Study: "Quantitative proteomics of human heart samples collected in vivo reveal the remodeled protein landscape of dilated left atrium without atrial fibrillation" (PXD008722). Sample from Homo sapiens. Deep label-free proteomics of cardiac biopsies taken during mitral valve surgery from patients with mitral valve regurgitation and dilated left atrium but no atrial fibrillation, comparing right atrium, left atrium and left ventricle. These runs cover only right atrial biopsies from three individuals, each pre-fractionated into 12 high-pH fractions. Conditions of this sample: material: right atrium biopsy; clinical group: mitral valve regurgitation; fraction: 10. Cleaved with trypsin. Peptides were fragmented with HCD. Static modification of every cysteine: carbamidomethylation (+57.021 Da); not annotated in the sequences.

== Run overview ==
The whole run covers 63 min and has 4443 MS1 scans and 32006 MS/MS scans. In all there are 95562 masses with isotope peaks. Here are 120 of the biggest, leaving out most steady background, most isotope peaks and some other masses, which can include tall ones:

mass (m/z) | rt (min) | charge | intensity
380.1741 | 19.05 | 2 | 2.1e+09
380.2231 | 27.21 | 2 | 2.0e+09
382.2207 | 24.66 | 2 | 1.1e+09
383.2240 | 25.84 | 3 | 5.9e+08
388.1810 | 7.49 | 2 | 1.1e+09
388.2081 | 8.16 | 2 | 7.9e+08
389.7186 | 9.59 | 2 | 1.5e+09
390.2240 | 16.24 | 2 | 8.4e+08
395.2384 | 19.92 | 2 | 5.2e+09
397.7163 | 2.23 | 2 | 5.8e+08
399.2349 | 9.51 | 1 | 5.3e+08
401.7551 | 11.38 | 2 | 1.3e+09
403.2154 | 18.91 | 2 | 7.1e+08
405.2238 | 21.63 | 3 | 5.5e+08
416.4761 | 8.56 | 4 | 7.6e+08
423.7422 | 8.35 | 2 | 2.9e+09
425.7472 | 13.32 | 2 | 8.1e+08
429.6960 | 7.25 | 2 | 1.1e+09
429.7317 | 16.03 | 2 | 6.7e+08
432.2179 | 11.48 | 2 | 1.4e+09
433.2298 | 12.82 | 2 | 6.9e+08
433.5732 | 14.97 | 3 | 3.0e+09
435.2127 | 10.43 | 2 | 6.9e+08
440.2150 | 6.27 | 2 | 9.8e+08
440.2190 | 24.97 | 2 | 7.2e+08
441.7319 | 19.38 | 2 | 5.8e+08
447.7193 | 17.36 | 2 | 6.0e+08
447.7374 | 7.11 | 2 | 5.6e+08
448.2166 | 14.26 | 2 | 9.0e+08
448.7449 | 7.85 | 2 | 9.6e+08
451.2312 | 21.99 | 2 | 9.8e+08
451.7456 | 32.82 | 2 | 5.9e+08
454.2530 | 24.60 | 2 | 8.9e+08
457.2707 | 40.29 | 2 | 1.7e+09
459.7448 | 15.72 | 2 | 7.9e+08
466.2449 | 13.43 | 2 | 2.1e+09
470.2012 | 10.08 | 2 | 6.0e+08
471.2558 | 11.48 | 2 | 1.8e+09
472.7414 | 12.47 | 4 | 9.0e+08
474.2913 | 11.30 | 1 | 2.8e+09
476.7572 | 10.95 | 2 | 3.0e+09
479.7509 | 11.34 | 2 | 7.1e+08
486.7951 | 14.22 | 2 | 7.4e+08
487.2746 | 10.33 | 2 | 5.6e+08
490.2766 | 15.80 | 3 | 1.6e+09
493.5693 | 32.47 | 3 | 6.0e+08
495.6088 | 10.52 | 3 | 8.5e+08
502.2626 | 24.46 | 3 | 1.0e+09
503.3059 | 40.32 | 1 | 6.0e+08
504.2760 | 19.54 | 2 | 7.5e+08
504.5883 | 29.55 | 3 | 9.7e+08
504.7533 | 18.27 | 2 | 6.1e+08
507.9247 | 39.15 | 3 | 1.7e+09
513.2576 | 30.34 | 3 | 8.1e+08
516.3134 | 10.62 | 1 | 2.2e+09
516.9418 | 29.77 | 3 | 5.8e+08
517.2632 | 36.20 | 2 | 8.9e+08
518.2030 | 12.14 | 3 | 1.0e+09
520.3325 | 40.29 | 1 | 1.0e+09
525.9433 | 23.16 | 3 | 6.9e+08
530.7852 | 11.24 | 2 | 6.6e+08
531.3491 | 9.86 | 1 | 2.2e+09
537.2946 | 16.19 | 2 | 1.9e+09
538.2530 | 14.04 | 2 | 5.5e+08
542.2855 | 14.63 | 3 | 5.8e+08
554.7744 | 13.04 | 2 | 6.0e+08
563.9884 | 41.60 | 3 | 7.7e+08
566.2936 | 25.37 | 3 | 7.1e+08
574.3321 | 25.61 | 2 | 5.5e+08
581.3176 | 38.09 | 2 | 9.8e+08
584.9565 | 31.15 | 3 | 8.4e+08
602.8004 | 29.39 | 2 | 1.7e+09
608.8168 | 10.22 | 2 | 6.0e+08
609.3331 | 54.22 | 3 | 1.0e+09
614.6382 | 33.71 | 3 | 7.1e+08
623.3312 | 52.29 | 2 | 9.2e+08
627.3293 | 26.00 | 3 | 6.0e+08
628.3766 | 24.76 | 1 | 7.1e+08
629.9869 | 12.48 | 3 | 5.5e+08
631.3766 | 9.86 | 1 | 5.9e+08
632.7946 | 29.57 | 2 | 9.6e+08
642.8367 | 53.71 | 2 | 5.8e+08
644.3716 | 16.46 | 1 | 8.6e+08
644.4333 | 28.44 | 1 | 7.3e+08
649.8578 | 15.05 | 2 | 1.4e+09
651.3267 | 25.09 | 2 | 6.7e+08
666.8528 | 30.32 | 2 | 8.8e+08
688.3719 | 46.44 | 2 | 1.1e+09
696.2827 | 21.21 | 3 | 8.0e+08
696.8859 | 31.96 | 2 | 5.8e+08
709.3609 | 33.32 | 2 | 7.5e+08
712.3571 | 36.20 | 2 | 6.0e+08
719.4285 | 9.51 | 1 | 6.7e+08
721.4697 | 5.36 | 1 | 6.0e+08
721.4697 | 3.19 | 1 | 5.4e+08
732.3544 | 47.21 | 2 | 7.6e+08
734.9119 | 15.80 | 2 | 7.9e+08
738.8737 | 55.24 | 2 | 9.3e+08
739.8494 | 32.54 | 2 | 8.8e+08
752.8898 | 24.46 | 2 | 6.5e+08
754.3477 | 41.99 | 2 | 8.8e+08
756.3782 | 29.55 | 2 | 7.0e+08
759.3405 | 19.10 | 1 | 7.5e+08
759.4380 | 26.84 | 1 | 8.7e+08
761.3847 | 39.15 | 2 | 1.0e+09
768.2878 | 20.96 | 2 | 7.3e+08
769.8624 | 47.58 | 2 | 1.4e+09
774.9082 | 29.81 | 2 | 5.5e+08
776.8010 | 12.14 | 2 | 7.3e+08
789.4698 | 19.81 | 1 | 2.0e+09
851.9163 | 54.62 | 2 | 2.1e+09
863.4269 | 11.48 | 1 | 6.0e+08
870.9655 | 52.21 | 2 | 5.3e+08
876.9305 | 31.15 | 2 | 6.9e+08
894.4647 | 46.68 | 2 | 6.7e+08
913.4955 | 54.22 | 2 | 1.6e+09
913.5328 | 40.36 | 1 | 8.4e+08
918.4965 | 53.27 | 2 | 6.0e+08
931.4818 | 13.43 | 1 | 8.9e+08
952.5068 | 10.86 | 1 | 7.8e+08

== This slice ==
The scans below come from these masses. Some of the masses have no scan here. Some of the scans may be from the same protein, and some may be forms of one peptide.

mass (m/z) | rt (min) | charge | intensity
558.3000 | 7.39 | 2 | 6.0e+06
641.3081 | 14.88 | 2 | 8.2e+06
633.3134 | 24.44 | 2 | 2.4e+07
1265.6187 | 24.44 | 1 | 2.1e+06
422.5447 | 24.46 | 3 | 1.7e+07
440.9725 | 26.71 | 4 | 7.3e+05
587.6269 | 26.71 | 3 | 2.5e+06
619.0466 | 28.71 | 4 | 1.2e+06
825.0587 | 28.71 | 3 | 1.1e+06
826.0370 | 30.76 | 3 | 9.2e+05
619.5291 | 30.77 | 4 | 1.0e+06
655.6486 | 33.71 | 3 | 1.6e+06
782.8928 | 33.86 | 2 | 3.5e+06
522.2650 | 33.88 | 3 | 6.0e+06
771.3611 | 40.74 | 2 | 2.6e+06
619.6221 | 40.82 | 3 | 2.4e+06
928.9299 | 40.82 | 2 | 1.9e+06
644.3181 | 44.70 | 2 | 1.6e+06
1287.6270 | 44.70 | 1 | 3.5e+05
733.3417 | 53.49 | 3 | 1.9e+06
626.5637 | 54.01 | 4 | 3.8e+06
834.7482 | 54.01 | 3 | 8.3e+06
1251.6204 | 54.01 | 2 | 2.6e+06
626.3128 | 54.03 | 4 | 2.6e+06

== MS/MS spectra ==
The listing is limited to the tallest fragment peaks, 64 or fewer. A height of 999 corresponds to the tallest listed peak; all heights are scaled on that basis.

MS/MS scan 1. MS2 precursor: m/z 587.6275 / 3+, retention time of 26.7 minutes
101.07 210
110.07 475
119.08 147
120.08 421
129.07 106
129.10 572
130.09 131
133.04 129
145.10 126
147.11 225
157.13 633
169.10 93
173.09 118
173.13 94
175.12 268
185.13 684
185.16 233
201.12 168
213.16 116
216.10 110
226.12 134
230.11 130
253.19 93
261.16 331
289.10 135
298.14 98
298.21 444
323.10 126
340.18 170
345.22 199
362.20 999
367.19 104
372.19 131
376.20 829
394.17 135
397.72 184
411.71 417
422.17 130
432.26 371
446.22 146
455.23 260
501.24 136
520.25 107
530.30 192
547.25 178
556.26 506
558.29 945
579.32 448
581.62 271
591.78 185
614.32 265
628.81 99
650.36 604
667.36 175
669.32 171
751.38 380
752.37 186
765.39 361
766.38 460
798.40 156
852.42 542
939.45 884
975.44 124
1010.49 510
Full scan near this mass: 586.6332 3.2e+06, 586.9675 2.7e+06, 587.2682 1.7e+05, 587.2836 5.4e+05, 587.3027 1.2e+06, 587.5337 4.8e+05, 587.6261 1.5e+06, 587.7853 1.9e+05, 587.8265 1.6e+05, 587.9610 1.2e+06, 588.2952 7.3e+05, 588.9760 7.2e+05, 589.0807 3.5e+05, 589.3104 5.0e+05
Labelled peaks: 175.12 y1; 345.22 y3; 432.26 y4; 579.32 y5; 650.36 y6; 765.39 y7; 852.42 y8; 939.45 y9; 1010.49 y10; 766.38 y14^2; 230.11 b2; 501.24 b4; 614.32 b5; 751.38 b6; 376.20 b6^2; 411.71 b7^2; 455.23 b8^2; 556.26 b10^2; 591.78 b11^2; 367.19 b6-18^2; 446.22 b8-18^2; 547.25 b10-18^2; 581.62 precursor-18^3; 101.07 imm Q; 110.07 imm H; 120.08 imm F
Potential peptides:
- TQDRLHASSDAFSGLR - confident, 99%
From: Coiled-coil domain-containing protein 141 (CCDC141, Q6ZP82)

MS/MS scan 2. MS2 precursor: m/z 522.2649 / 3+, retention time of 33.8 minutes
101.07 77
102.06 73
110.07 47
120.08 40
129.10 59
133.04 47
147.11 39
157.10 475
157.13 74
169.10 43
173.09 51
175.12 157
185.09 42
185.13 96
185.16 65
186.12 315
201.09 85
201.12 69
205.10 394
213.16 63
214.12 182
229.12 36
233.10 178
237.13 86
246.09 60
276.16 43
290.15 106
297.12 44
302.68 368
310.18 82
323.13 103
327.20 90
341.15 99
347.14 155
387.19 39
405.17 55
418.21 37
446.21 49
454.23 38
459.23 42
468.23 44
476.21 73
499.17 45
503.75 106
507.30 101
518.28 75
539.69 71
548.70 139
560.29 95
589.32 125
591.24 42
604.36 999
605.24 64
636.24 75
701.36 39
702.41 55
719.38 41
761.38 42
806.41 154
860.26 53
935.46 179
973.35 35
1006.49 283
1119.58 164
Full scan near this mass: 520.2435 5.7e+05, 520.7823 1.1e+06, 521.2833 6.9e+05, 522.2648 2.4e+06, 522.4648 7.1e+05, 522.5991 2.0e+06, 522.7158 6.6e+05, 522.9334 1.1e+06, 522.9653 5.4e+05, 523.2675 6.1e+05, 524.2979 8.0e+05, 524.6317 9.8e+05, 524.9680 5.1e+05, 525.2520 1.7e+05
Labelled peaks: 175.12 y1; 507.30 y4; 604.36 y5; 302.68 y5^2; 719.38 y6; 806.41 y7; 935.46 y8; 468.23 y8^2; 1006.49 y9; 503.75 y9^2; 1119.58 y10; 560.29 y10^2; 233.10 b2; 347.14 b3; 446.21 b4; 459.23 y8-18^2; 205.10 a2; 418.21 a4; 157.13 LA-28 internal; 173.09 AE-28 internal; 185.13 LA internal; 185.16 VL-28 internal; 186.12 NV-28 internal; 201.09 AE internal; 213.16 VL internal; 214.12 NV internal; 246.09 MN internal; 327.20 NVL internal; 102.06 imm E; 120.08 imm F
Potential peptides:
- TMNVLAESDPGFKR - confident, 99%
From: Protein NOXP20 (FAM114A1, Q8IWE2)

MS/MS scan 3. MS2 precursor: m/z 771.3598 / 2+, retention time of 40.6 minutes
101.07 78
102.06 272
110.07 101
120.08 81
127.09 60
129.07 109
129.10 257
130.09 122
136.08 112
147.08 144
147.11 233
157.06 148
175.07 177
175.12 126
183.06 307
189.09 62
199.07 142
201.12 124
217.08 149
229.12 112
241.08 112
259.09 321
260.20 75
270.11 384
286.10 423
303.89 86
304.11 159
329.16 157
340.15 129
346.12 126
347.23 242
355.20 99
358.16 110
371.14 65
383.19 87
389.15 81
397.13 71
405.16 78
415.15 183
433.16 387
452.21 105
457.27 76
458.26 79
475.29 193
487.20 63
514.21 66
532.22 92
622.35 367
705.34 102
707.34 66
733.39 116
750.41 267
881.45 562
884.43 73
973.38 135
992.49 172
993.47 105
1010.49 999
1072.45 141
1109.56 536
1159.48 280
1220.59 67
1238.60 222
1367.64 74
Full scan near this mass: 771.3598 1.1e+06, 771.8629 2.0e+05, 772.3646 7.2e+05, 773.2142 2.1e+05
Labelled peaks: 147.11 y1; 260.20 y2; 347.23 y3; 475.29 y4; 622.35 y5; 750.41 y6; 881.45 y7; 1010.49 y8; 1109.56 y9; 1238.60 y10; 1367.64 y11; 175.07 b2; 304.11 b3; 433.16 b4; 532.22 b5; 129.10 y1-18; 130.09 y1-17; 457.27 y4-18; 458.26 y4-17; 733.39 y6-17; 992.49 y8-18; 993.47 y8-17; 1220.59 y10-18; 157.06 b2-18; 286.10 b3-18; 415.15 b4-18; 514.21 b5-18; 147.08 a2; 405.16 a4; 189.09 SE-28 internal; 199.07 SE-18 internal; 201.12 SL internal; 217.08 SE internal; 229.12 EV internal; 241.08 EE-18 internal; 259.09 EE internal; 340.15 EEV-18 internal; 346.12 SEE internal; 358.16 EEV internal; 371.14 EMQ-18 internal; 389.15 EMQ internal; 487.20 EEVE internal; 101.07 imm Q; 102.06 imm E; 120.08 imm F
Potential peptides:
- SSEEVEMQFQSLK - confident, 99%
From: Coiled-coil domain-containing protein 141 (CCDC141, Q6ZP82)

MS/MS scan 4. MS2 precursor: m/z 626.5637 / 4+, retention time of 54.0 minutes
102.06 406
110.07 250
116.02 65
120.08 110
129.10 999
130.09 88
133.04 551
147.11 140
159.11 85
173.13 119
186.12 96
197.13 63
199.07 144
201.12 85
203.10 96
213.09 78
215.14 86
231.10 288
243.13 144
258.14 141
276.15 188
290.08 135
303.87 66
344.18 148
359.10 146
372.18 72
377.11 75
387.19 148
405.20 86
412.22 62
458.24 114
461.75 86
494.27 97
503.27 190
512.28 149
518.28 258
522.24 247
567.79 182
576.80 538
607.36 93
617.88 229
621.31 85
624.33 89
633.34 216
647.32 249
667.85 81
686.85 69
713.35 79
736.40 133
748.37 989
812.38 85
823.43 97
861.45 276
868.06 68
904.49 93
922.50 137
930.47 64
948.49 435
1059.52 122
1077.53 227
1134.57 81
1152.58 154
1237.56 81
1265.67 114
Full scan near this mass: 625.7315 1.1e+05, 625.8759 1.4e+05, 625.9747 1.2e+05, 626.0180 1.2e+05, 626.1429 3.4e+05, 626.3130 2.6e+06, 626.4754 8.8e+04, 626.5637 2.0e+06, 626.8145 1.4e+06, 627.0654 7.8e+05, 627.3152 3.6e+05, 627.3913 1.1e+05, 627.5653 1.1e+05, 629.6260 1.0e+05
Labelled peaks: 147.11 y1; 276.15 y2; 405.20 y3; 203.10 y3^2; 518.28 y4; 647.32 y5; 748.37 y6; 861.45 y7; 948.49 y8; 1077.53 y9; 1237.56 y10; 494.27 b4; 607.36 b5; 736.40 b6; 823.43 b7; 412.22 b7^2; 922.50 b8; 461.75 b8^2; 512.28 b9^2; 1152.58 b10; 576.80 b10^2; 1265.67 b11; 633.34 b11^2; 713.35 b12^2; 129.10 y1-18; 130.09 y1-17; 258.14 y2-18; 387.19 y3-18; 930.47 y8-18; 1059.52 y9-18; 904.49 b8-18; 503.27 b9-18^2; 1134.57 b10-18; 567.79 b10-18^2; 624.33 b11-18^2; 173.13 VT-28 internal; 197.13 LT-18 internal; 201.12 VT internal; 213.09 TE-18 internal; 215.14 LT internal; 231.10 TE internal; 243.13 LE internal; 290.08 CE internal; 344.18 TEL internal; 359.10 CES-18 internal; 372.18 ELE internal; 377.11 CES internal; 102.06 imm E; 110.07 imm H; 133.04 imm C(cam)
Potential peptides:
- HKEVLESVTELCESLTELEEK selected as M+1 - confident, 99%
From: Coiled-coil domain-containing protein 141 (CCDC141, Q6ZP82)

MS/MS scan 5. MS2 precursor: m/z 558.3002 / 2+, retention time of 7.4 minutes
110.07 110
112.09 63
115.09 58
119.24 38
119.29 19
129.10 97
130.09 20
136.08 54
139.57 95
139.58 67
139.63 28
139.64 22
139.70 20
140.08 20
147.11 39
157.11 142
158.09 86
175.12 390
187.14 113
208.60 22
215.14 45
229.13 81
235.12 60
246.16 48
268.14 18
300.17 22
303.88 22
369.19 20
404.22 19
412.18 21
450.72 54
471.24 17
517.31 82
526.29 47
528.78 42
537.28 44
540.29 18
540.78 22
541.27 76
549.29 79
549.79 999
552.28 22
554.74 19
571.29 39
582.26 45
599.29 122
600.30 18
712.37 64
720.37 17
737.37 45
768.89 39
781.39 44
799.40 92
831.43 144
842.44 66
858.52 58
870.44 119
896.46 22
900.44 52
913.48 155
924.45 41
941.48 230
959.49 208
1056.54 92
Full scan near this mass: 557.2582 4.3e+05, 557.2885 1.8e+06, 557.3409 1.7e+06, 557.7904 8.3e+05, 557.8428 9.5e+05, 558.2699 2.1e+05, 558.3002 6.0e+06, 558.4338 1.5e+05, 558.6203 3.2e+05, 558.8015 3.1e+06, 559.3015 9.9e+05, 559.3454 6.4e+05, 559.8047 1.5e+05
Labelled peaks: 175.12 y1; 246.16 y2; 404.22 y4; 517.31 y5; 831.43 y8; 959.49 y9; 599.29 b5; 712.37 b6; 799.40 b7; 870.44 b8; 941.48 b9; 471.24 b9^2; 157.11 y1-18; 158.09 y1-17; 229.13 y2-17; 300.17 y3-17; 268.14 b2-17; 582.26 b5-17; 781.39 b7-18; 924.45 b9-17; 571.29 a5; 842.44 a8; 913.48 a9; 549.29 precursor-18^2; 549.79 precursor-17^2; 112.09 imm R-17
Potential peptides:
- RQGQELSAAR - confident, 99%
From: UBX domain-containing protein 1 (UBXN1, Q04323)

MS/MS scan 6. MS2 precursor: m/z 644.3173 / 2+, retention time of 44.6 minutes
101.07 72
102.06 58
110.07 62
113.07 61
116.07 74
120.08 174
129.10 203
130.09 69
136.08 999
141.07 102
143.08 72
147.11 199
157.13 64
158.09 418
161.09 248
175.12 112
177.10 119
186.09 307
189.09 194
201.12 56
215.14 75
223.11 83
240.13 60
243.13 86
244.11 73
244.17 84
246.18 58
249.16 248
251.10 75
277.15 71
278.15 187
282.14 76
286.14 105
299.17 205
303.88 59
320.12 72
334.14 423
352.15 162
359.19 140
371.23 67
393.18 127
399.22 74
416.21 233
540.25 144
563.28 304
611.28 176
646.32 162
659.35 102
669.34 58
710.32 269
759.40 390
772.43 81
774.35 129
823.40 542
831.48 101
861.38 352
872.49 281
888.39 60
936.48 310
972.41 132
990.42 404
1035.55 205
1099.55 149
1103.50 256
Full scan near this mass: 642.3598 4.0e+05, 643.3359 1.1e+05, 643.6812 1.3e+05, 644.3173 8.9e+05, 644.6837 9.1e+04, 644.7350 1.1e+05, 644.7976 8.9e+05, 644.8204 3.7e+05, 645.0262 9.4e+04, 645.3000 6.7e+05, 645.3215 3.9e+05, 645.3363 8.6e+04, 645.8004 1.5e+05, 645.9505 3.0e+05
Labelled peaks: 147.11 y1; 359.19 y3; 416.21 y4; 563.28 y5; 282.14 y5^2; 710.32 y6; 823.40 y7; 936.48 y8; 1099.55 y9; 189.09 b2; 352.15 b3; 129.10 y1-18; 130.09 y1-17; 646.32 y6-64; 759.40 y7-64; 872.49 y8-64; 1035.55 y9-64; 334.14 b3-18; 161.09 a2; 223.11 SY-28 internal; 249.16 YI-28 internal; 251.10 SY internal; 277.15 YI internal; 120.08 imm F; 136.08 imm Y
Potential peptides:
- TSYIIM(ox)FGPDK - confident, 99%
From: Calmegin (CLGN, O14967)

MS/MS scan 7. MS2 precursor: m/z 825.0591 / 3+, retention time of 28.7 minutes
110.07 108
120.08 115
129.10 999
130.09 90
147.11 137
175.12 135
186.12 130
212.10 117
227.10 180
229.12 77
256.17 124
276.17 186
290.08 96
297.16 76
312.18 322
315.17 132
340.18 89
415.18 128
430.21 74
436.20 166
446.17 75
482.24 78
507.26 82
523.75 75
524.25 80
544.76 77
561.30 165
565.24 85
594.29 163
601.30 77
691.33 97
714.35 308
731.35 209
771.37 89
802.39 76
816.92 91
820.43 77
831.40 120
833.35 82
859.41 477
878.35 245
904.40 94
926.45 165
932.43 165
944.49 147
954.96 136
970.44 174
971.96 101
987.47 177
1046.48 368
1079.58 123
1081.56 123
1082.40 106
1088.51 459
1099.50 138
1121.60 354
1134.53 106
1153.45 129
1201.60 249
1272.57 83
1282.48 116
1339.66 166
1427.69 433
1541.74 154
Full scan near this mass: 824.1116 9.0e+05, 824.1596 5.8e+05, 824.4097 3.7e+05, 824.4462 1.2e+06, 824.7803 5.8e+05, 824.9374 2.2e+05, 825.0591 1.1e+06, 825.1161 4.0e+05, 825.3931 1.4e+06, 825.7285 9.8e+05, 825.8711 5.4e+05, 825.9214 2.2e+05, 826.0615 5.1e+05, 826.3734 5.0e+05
Labelled peaks: 147.11 y1; 507.26 y4; 594.29 y5; 731.35 y6; 802.39 y7; 859.41 y8; 430.21 y8^2; 987.47 y9; 1088.51 y10; 544.76 y10^2; 1201.60 y11; 601.30 y11^2; 1427.69 y13; 714.35 y13^2; 1541.74 y14; 771.37 y14^2; 926.45 y17^2; 954.96 y18^2; 1099.50 y20^2; 276.17 b2; 436.20 b3; 565.24 b4; 833.35 b7; 932.43 b8; 1046.48 b9; 523.75 b9^2; 1272.57 b11; 129.10 y1-18; 130.09 y1-17; 970.44 y9-17; 212.10 PN internal; 227.10 PE internal; 290.08 CE internal; 340.18 PEL internal; 110.07 imm H; 120.08 imm F
Potential peptides:
- FKCEGPNVNPELTQGAHSSCLK - confident, 99%
From: Coiled-coil domain-containing protein 141 (CCDC141, Q6ZP82)

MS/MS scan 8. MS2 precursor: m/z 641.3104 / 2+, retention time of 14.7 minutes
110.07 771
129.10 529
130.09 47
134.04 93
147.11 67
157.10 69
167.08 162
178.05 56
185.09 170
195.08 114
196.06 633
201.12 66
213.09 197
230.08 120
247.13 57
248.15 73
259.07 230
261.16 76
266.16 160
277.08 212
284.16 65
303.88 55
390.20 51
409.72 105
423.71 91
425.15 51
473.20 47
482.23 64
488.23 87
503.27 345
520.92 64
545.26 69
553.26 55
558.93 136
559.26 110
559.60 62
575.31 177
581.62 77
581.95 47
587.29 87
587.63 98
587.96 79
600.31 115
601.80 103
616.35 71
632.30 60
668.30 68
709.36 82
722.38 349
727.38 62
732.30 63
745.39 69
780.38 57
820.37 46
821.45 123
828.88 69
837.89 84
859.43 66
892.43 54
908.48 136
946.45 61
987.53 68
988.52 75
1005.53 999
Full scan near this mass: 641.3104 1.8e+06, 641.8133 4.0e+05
Labelled peaks: 147.11 y1; 261.16 y2; 390.20 y3; 575.31 y5; 722.38 y6; 821.45 y7; 908.48 y8; 1005.53 y9; 503.27 y9^2; 277.08 b2; 129.10 y1-18; 130.09 y1-17; 987.53 y9-18; 213.09 b2-64; 259.07 b2-18; 632.30 precursor-18^2; 284.16 PSV internal; 616.35 PSVFGK internal
Potential peptides:
- EM(ox)PSVFGKENK - confident, 99%
From: EH domain-containing protein 2 (EHD2, Q9NZN4) (or a close relative)

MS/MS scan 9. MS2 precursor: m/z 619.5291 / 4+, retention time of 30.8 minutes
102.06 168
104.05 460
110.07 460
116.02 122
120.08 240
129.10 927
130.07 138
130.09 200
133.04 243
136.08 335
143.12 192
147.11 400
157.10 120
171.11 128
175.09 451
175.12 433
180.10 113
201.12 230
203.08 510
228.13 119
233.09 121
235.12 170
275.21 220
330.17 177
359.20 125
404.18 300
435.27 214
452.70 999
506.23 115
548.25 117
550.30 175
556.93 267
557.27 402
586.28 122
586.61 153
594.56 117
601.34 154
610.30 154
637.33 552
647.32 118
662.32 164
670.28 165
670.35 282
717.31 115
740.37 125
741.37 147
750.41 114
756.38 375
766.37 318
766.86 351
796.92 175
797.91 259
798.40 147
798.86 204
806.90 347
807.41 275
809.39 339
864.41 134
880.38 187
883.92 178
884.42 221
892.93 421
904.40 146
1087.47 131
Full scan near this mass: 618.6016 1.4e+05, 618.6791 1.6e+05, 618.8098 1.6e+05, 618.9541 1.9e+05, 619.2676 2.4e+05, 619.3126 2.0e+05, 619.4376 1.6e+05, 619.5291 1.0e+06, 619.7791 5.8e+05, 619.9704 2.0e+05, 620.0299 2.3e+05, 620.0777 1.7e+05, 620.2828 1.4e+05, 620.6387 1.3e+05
Labelled peaks: 147.11 y1; 275.21 y2; 670.35 y10^2; 756.38 y12^2; 806.90 y13^2; 864.41 y14^2; 892.93 y15^2; 1087.47 y19^2; 203.08 b2; 129.10 y1-18; 130.09 y1-17; 883.92 y15-18^2; 884.42 y15-17^2; 175.09 a2; 102.06 imm E; 104.05 imm M; 110.07 imm H; 133.04 imm C(cam)
Potential peptides:
- MAVDGGCGDTGDWEGRWNHVKK - fairly confident, 90%
From: NEDD8-activating enzyme E1 catalytic subunit (UBA3, Q8TBC4)

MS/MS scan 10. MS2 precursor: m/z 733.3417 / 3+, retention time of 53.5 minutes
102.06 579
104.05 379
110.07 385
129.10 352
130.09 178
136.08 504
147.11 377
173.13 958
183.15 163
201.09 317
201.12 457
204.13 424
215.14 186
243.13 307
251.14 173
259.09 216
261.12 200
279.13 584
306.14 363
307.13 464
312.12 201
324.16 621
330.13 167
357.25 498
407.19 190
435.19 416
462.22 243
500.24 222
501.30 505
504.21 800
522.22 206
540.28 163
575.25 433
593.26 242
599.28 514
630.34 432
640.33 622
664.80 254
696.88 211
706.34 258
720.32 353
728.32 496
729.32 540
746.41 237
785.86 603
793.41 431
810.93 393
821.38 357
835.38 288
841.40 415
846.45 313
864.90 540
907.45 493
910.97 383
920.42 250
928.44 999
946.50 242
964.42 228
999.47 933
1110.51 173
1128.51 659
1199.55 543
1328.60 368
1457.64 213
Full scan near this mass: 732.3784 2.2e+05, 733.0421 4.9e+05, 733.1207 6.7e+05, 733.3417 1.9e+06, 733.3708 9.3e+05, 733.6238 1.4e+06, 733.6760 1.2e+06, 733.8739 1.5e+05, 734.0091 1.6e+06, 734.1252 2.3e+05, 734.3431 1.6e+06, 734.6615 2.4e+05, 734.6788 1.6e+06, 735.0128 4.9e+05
Labelled peaks: 147.11 y1; 204.13 y2; 462.22 y4; 599.28 y5; 728.32 y6; 841.40 y7; 928.44 y8; 500.24 y9^2; 1128.51 y10; 1328.60 y12; 664.80 y12^2; 1457.64 y13; 729.32 y13^2; 785.86 y14^2; 129.10 y1-18; 130.09 y1-17; 1110.51 y10-18; 720.32 y13-18^2; 312.12 EEA-18 internal; 330.13 EEA internal; 102.06 imm E; 110.07 imm H
Potential peptides:
- SELQT(-h2o)SLEEAEASLEHEEGK - tentative, 50%
- SELQTS(-h2o)LEEAEASLEHEEGK - doubtful, 15%
- S(-h2o)ELQTSLEEAEASLEHEEGK - doubtful, 15%
- SE(-h2o)LQTSLEEAEASLEHEEGK - doubtful, 10%
Too few site-determining ions to place the modification firmly.
From: Myosin-4 (MYH4, Q9Y623)

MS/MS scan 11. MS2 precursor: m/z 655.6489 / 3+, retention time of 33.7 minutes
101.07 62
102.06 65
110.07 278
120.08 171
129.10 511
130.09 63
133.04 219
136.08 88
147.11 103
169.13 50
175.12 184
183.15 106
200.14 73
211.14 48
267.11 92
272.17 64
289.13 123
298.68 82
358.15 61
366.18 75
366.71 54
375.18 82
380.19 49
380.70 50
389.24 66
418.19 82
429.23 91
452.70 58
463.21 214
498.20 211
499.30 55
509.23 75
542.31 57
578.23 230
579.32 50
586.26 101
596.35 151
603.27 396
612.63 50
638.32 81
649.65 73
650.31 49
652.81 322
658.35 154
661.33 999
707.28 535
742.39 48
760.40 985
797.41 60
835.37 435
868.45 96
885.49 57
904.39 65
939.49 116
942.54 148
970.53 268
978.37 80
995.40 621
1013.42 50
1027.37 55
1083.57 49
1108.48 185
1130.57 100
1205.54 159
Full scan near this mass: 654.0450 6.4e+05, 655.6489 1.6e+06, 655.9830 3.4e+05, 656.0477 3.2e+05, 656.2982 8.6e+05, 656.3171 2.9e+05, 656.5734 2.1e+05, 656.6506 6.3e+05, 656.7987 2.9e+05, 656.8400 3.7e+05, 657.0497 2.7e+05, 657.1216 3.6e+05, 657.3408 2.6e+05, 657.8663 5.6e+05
Labelled peaks: 175.12 y1; 463.21 y3; 578.23 y4; 707.28 y5; 835.37 y6; 418.19 y6^2; 995.40 y7; 498.20 y7^2; 1108.48 y8; 1205.54 y9; 603.27 y9^2; 652.81 y10^2; 612.63 y14^3; 661.33 b5; 760.40 b6; 380.70 b6^2; 429.23 b7^2; 970.53 b8; 1130.57 b9; 978.37 y7-17; 742.39 b6-18; 102.06 a1; 942.54 a8; 649.65 precursor-18^3; 183.15 PL-28 internal; 211.14 PL internal; 289.13 CK internal; 101.07 imm Q; 120.08 imm F; 133.04 imm C(cam)
Potential peptides:
- ERFLDVPLCKEDCQR - confident, 99%
From: Folate receptor beta (FOLR2, P14207)

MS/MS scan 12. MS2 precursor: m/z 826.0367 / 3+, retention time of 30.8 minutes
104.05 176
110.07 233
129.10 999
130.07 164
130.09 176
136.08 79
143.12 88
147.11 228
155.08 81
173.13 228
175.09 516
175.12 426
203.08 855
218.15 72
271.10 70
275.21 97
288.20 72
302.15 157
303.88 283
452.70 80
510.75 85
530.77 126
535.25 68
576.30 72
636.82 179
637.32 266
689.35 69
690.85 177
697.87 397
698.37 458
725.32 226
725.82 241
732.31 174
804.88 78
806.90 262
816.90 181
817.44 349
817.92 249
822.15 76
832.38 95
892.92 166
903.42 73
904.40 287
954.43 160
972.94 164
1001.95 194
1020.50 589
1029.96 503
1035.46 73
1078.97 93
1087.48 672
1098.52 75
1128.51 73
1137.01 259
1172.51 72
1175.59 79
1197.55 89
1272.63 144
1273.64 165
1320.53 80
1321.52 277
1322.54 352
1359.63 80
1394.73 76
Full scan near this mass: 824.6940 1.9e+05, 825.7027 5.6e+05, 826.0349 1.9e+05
Labelled peaks: 147.11 y1; 275.21 y2; 806.90 y13^2; 892.92 y15^2; 972.94 y16^2; 1029.96 y18^2; 1087.48 y19^2; 725.32 y19^3; 1137.01 y20^2; 203.08 b2; 302.15 b3; 129.10 y1-18; 130.09 y1-17; 1078.97 y19-17^2; 1128.51 y20-17^2; 175.09 a2; 104.05 imm M; 110.07 imm H
Potential peptides:
- MAVDGGCGDTGDWEGRWNHVKK selected as M+1 - fairly confident, 90%
From: NEDD8-activating enzyme E1 catalytic subunit (UBA3, Q8TBC4)

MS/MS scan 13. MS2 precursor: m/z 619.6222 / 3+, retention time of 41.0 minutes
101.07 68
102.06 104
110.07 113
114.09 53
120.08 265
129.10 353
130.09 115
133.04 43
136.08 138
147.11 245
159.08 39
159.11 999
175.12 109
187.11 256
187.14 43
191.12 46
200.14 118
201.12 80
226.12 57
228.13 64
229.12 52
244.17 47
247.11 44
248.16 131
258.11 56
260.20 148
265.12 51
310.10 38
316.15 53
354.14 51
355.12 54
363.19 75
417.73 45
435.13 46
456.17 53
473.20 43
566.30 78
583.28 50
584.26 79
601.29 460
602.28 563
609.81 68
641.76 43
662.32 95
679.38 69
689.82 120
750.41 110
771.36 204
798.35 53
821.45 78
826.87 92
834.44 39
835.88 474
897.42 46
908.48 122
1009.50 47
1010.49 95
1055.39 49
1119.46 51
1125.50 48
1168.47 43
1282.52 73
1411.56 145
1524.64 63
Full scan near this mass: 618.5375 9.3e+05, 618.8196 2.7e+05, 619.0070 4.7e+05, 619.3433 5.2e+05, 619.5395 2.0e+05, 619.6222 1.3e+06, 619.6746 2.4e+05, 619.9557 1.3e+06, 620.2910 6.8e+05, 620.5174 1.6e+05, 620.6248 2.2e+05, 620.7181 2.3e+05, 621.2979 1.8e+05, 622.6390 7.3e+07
Labelled peaks: 147.11 y1; 260.20 y2; 609.81 y10^2; 689.82 y11^2; 771.36 y12^2; 835.88 y13^2; 187.11 b2; 316.15 b3; 129.10 y1-18; 130.09 y1-17; 601.29 y10-17^2; 826.87 y13-18^2; 159.11 a2; 200.14 IN-28 internal; 201.12 VE-28 internal; 228.13 IN internal; 229.12 VE internal; 102.06 imm E; 133.04 imm C(cam); 136.08 imm Y
Potential peptides:
- SVEYCAMRDEINELK - fairly confident, 90%
From: Coiled-coil domain-containing protein 141 (CCDC141, Q6ZP82)
Apparently also in the isolation window: KIHTEPQLSAALEYVR, charge 3, m/z 619.01; its peaks: 175.12 y1; 566.30 y4; 679.38 y5; 750.41 y6; 821.45 y7; 834.44 b7; 908.48 y8

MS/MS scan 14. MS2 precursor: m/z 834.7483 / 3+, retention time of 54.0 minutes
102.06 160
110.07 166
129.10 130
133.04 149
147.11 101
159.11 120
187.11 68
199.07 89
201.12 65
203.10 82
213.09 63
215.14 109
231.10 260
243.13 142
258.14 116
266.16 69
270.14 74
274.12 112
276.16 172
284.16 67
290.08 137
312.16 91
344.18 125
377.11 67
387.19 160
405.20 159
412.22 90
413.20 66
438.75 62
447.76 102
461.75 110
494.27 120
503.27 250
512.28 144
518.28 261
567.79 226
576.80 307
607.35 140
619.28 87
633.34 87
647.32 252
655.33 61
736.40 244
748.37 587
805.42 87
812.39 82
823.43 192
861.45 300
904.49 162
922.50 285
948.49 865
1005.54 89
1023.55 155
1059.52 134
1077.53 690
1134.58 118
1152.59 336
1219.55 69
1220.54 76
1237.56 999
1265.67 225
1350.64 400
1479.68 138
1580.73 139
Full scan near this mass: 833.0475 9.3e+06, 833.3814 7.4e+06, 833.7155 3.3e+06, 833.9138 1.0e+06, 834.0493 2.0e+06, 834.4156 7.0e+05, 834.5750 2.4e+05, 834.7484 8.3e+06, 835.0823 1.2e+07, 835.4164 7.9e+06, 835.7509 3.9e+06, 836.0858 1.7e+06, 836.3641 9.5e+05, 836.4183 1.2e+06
Labelled peaks: 147.11 y1; 276.16 y2; 405.20 y3; 203.10 y3^2; 518.28 y4; 647.32 y5; 748.37 y6; 861.45 y7; 948.49 y8; 1077.53 y9; 1237.56 y10; 619.28 y10^2; 1350.64 y11; 1479.68 y12; 1580.73 y13; 266.16 b2; 494.27 b4; 607.35 b5; 736.40 b6; 823.43 b7; 412.22 b7^2; 922.50 b8; 461.75 b8^2; 1023.55 b9; 512.28 b9^2; 1152.59 b10; 576.80 b10^2; 1265.67 b11; 633.34 b11^2; 129.10 y1-18; 258.14 y2-18; 387.19 y3-18; 1059.52 y9-18; 1219.55 y10-18; 1220.54 y10-17; 805.42 b7-18; 904.49 b8-18; 1005.54 b9-18; 503.27 b9-18^2; 1134.58 b10-18; 567.79 b10-18^2; 812.39 b14-18^2; 159.11 SV-28 internal; 187.11 SV internal; 201.12 VT internal; 213.09 TE-18 internal; 215.14 LT internal; 231.10 TE internal; 243.13 LE internal; 274.12 LC internal; 290.08 CE internal; 344.18 TEL internal; 377.11 CES internal; 102.06 imm E; 110.07 imm H; 133.04 imm C(cam)
Potential peptides:
- HKEVLESVTELCESLTELEEK - confident, 99%
From: Coiled-coil domain-containing protein 141 (CCDC141, Q6ZP82)

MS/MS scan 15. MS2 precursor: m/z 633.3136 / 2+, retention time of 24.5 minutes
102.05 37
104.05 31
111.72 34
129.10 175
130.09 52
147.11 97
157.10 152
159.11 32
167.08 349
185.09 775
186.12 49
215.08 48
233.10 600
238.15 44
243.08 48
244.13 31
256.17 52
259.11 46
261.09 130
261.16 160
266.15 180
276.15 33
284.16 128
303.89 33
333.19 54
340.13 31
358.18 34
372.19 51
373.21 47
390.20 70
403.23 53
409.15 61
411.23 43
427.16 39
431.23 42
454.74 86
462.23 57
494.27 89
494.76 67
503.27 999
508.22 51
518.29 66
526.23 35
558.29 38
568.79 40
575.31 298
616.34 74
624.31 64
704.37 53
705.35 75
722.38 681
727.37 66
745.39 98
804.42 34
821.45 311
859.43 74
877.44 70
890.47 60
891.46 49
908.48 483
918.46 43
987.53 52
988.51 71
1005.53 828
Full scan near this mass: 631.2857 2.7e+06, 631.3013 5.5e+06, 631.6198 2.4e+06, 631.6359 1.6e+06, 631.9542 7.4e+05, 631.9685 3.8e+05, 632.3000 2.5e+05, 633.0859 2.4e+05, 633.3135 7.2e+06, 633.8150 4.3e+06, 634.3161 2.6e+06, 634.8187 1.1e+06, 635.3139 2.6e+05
Against scan 8, the neutral mass is about 15.99 Da lighter. Shared peaks include scan 8's y2, y3, y5, y6, y7, y8, y9 and y9^2. Shifted by that mass: that scan's b2 to 261.09.
Labelled peaks: 147.11 y1; 261.16 y2; 390.20 y3; 518.29 y4; 575.31 y5; 722.38 y6; 821.45 y7; 411.23 y7^2; 908.48 y8; 454.74 y8^2; 1005.53 y9; 503.27 y9^2; 568.79 y10^2; 261.09 b2; 129.10 y1-18; 130.09 y1-17; 244.13 y2-17; 372.19 y3-18; 558.29 y5-17; 704.37 y6-18; 705.35 y6-17; 804.42 y7-17; 890.47 y8-18; 891.46 y8-17; 987.53 y9-18; 988.51 y9-17; 494.27 y9-18^2; 494.76 y9-17^2; 243.08 b2-18; 340.13 b3-18; 427.16 b4-18; 526.23 b5-18; 102.05 a1; 233.10 a2; 624.31 precursor-18^2; 157.10 PS-28 internal; 167.08 PS-18 internal; 185.09 PS internal; 186.12 GK internal; 266.15 PSV-18 internal; 284.16 PSV internal; 333.19 FGK internal; 431.23 PSVF internal; 462.23 FGKE internal; 616.34 PSVFGK internal; 104.05 imm M
Potential peptides:
- EMPSVFGKENK - confident, 99%
From: EH domain-containing protein 2 (EHD2, Q9NZN4) (or a close relative)

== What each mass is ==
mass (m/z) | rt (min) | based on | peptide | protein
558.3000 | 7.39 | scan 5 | RQGQELSAAR | UBXN1
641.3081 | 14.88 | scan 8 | EM(ox)PSVFGKENK | EHD2 (or a close relative)
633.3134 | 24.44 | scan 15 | EMPSVFGKENK | EHD2 (or a close relative)
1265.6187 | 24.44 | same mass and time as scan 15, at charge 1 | EMPSVFGKENK | EHD2 (or a close relative)
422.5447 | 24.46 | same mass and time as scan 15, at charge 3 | EMPSVFGKENK | EHD2 (or a close relative)
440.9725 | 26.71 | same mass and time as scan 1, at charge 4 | TQDRLHASSDAFSGLR | CCDC141
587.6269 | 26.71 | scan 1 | TQDRLHASSDAFSGLR | CCDC141
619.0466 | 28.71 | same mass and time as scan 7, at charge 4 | FKCEGPNVNPELTQGAHSSCLK | CCDC141
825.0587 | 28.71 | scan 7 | FKCEGPNVNPELTQGAHSSCLK | CCDC141
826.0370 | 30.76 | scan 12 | MAVDGGCGDTGDWEGRWNHVKK selected as M+1 | UBA3
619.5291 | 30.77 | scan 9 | MAVDGGCGDTGDWEGRWNHVKK | UBA3
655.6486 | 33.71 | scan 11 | ERFLDVPLCKEDCQR | FOLR2
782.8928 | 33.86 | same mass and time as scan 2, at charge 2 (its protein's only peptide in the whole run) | TMNVLAESDPGFKR | FAM114A1 (rests on one peptide)
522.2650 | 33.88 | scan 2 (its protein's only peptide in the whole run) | TMNVLAESDPGFKR | FAM114A1 (rests on one peptide)
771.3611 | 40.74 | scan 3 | SSEEVEMQFQSLK | CCDC141
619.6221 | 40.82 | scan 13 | SVEYCAMRDEINELK | CCDC141
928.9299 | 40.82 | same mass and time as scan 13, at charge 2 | SVEYCAMRDEINELK | CCDC141
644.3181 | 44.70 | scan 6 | TSYIIM(ox)FGPDK | CLGN
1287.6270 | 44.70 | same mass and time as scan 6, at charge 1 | TSYIIM(ox)FGPDK | CLGN
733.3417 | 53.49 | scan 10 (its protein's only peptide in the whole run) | SELQT(-h2o)SLEEAEASLEHEEGK (site uncertain) | MYH4 (rests on one peptide)
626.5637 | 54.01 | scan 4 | HKEVLESVTELCESLTELEEK selected as M+1 | CCDC141
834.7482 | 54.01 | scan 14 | HKEVLESVTELCESLTELEEK | CCDC141
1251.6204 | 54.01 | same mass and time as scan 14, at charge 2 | HKEVLESVTELCESLTELEEK | CCDC141
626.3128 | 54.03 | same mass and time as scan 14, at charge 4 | HKEVLESVTELCESLTELEEK | CCDC141

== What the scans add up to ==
- Scans 1, 3, 4, 7, 13 and 14: 5 peptides of Coiled-coil domain-containing protein 141 (CCDC141, Q6ZP82). These scans cover residues 198-219, 570-582, 896-910, 1097-1117 and 1358-1373 of its 1530 residues.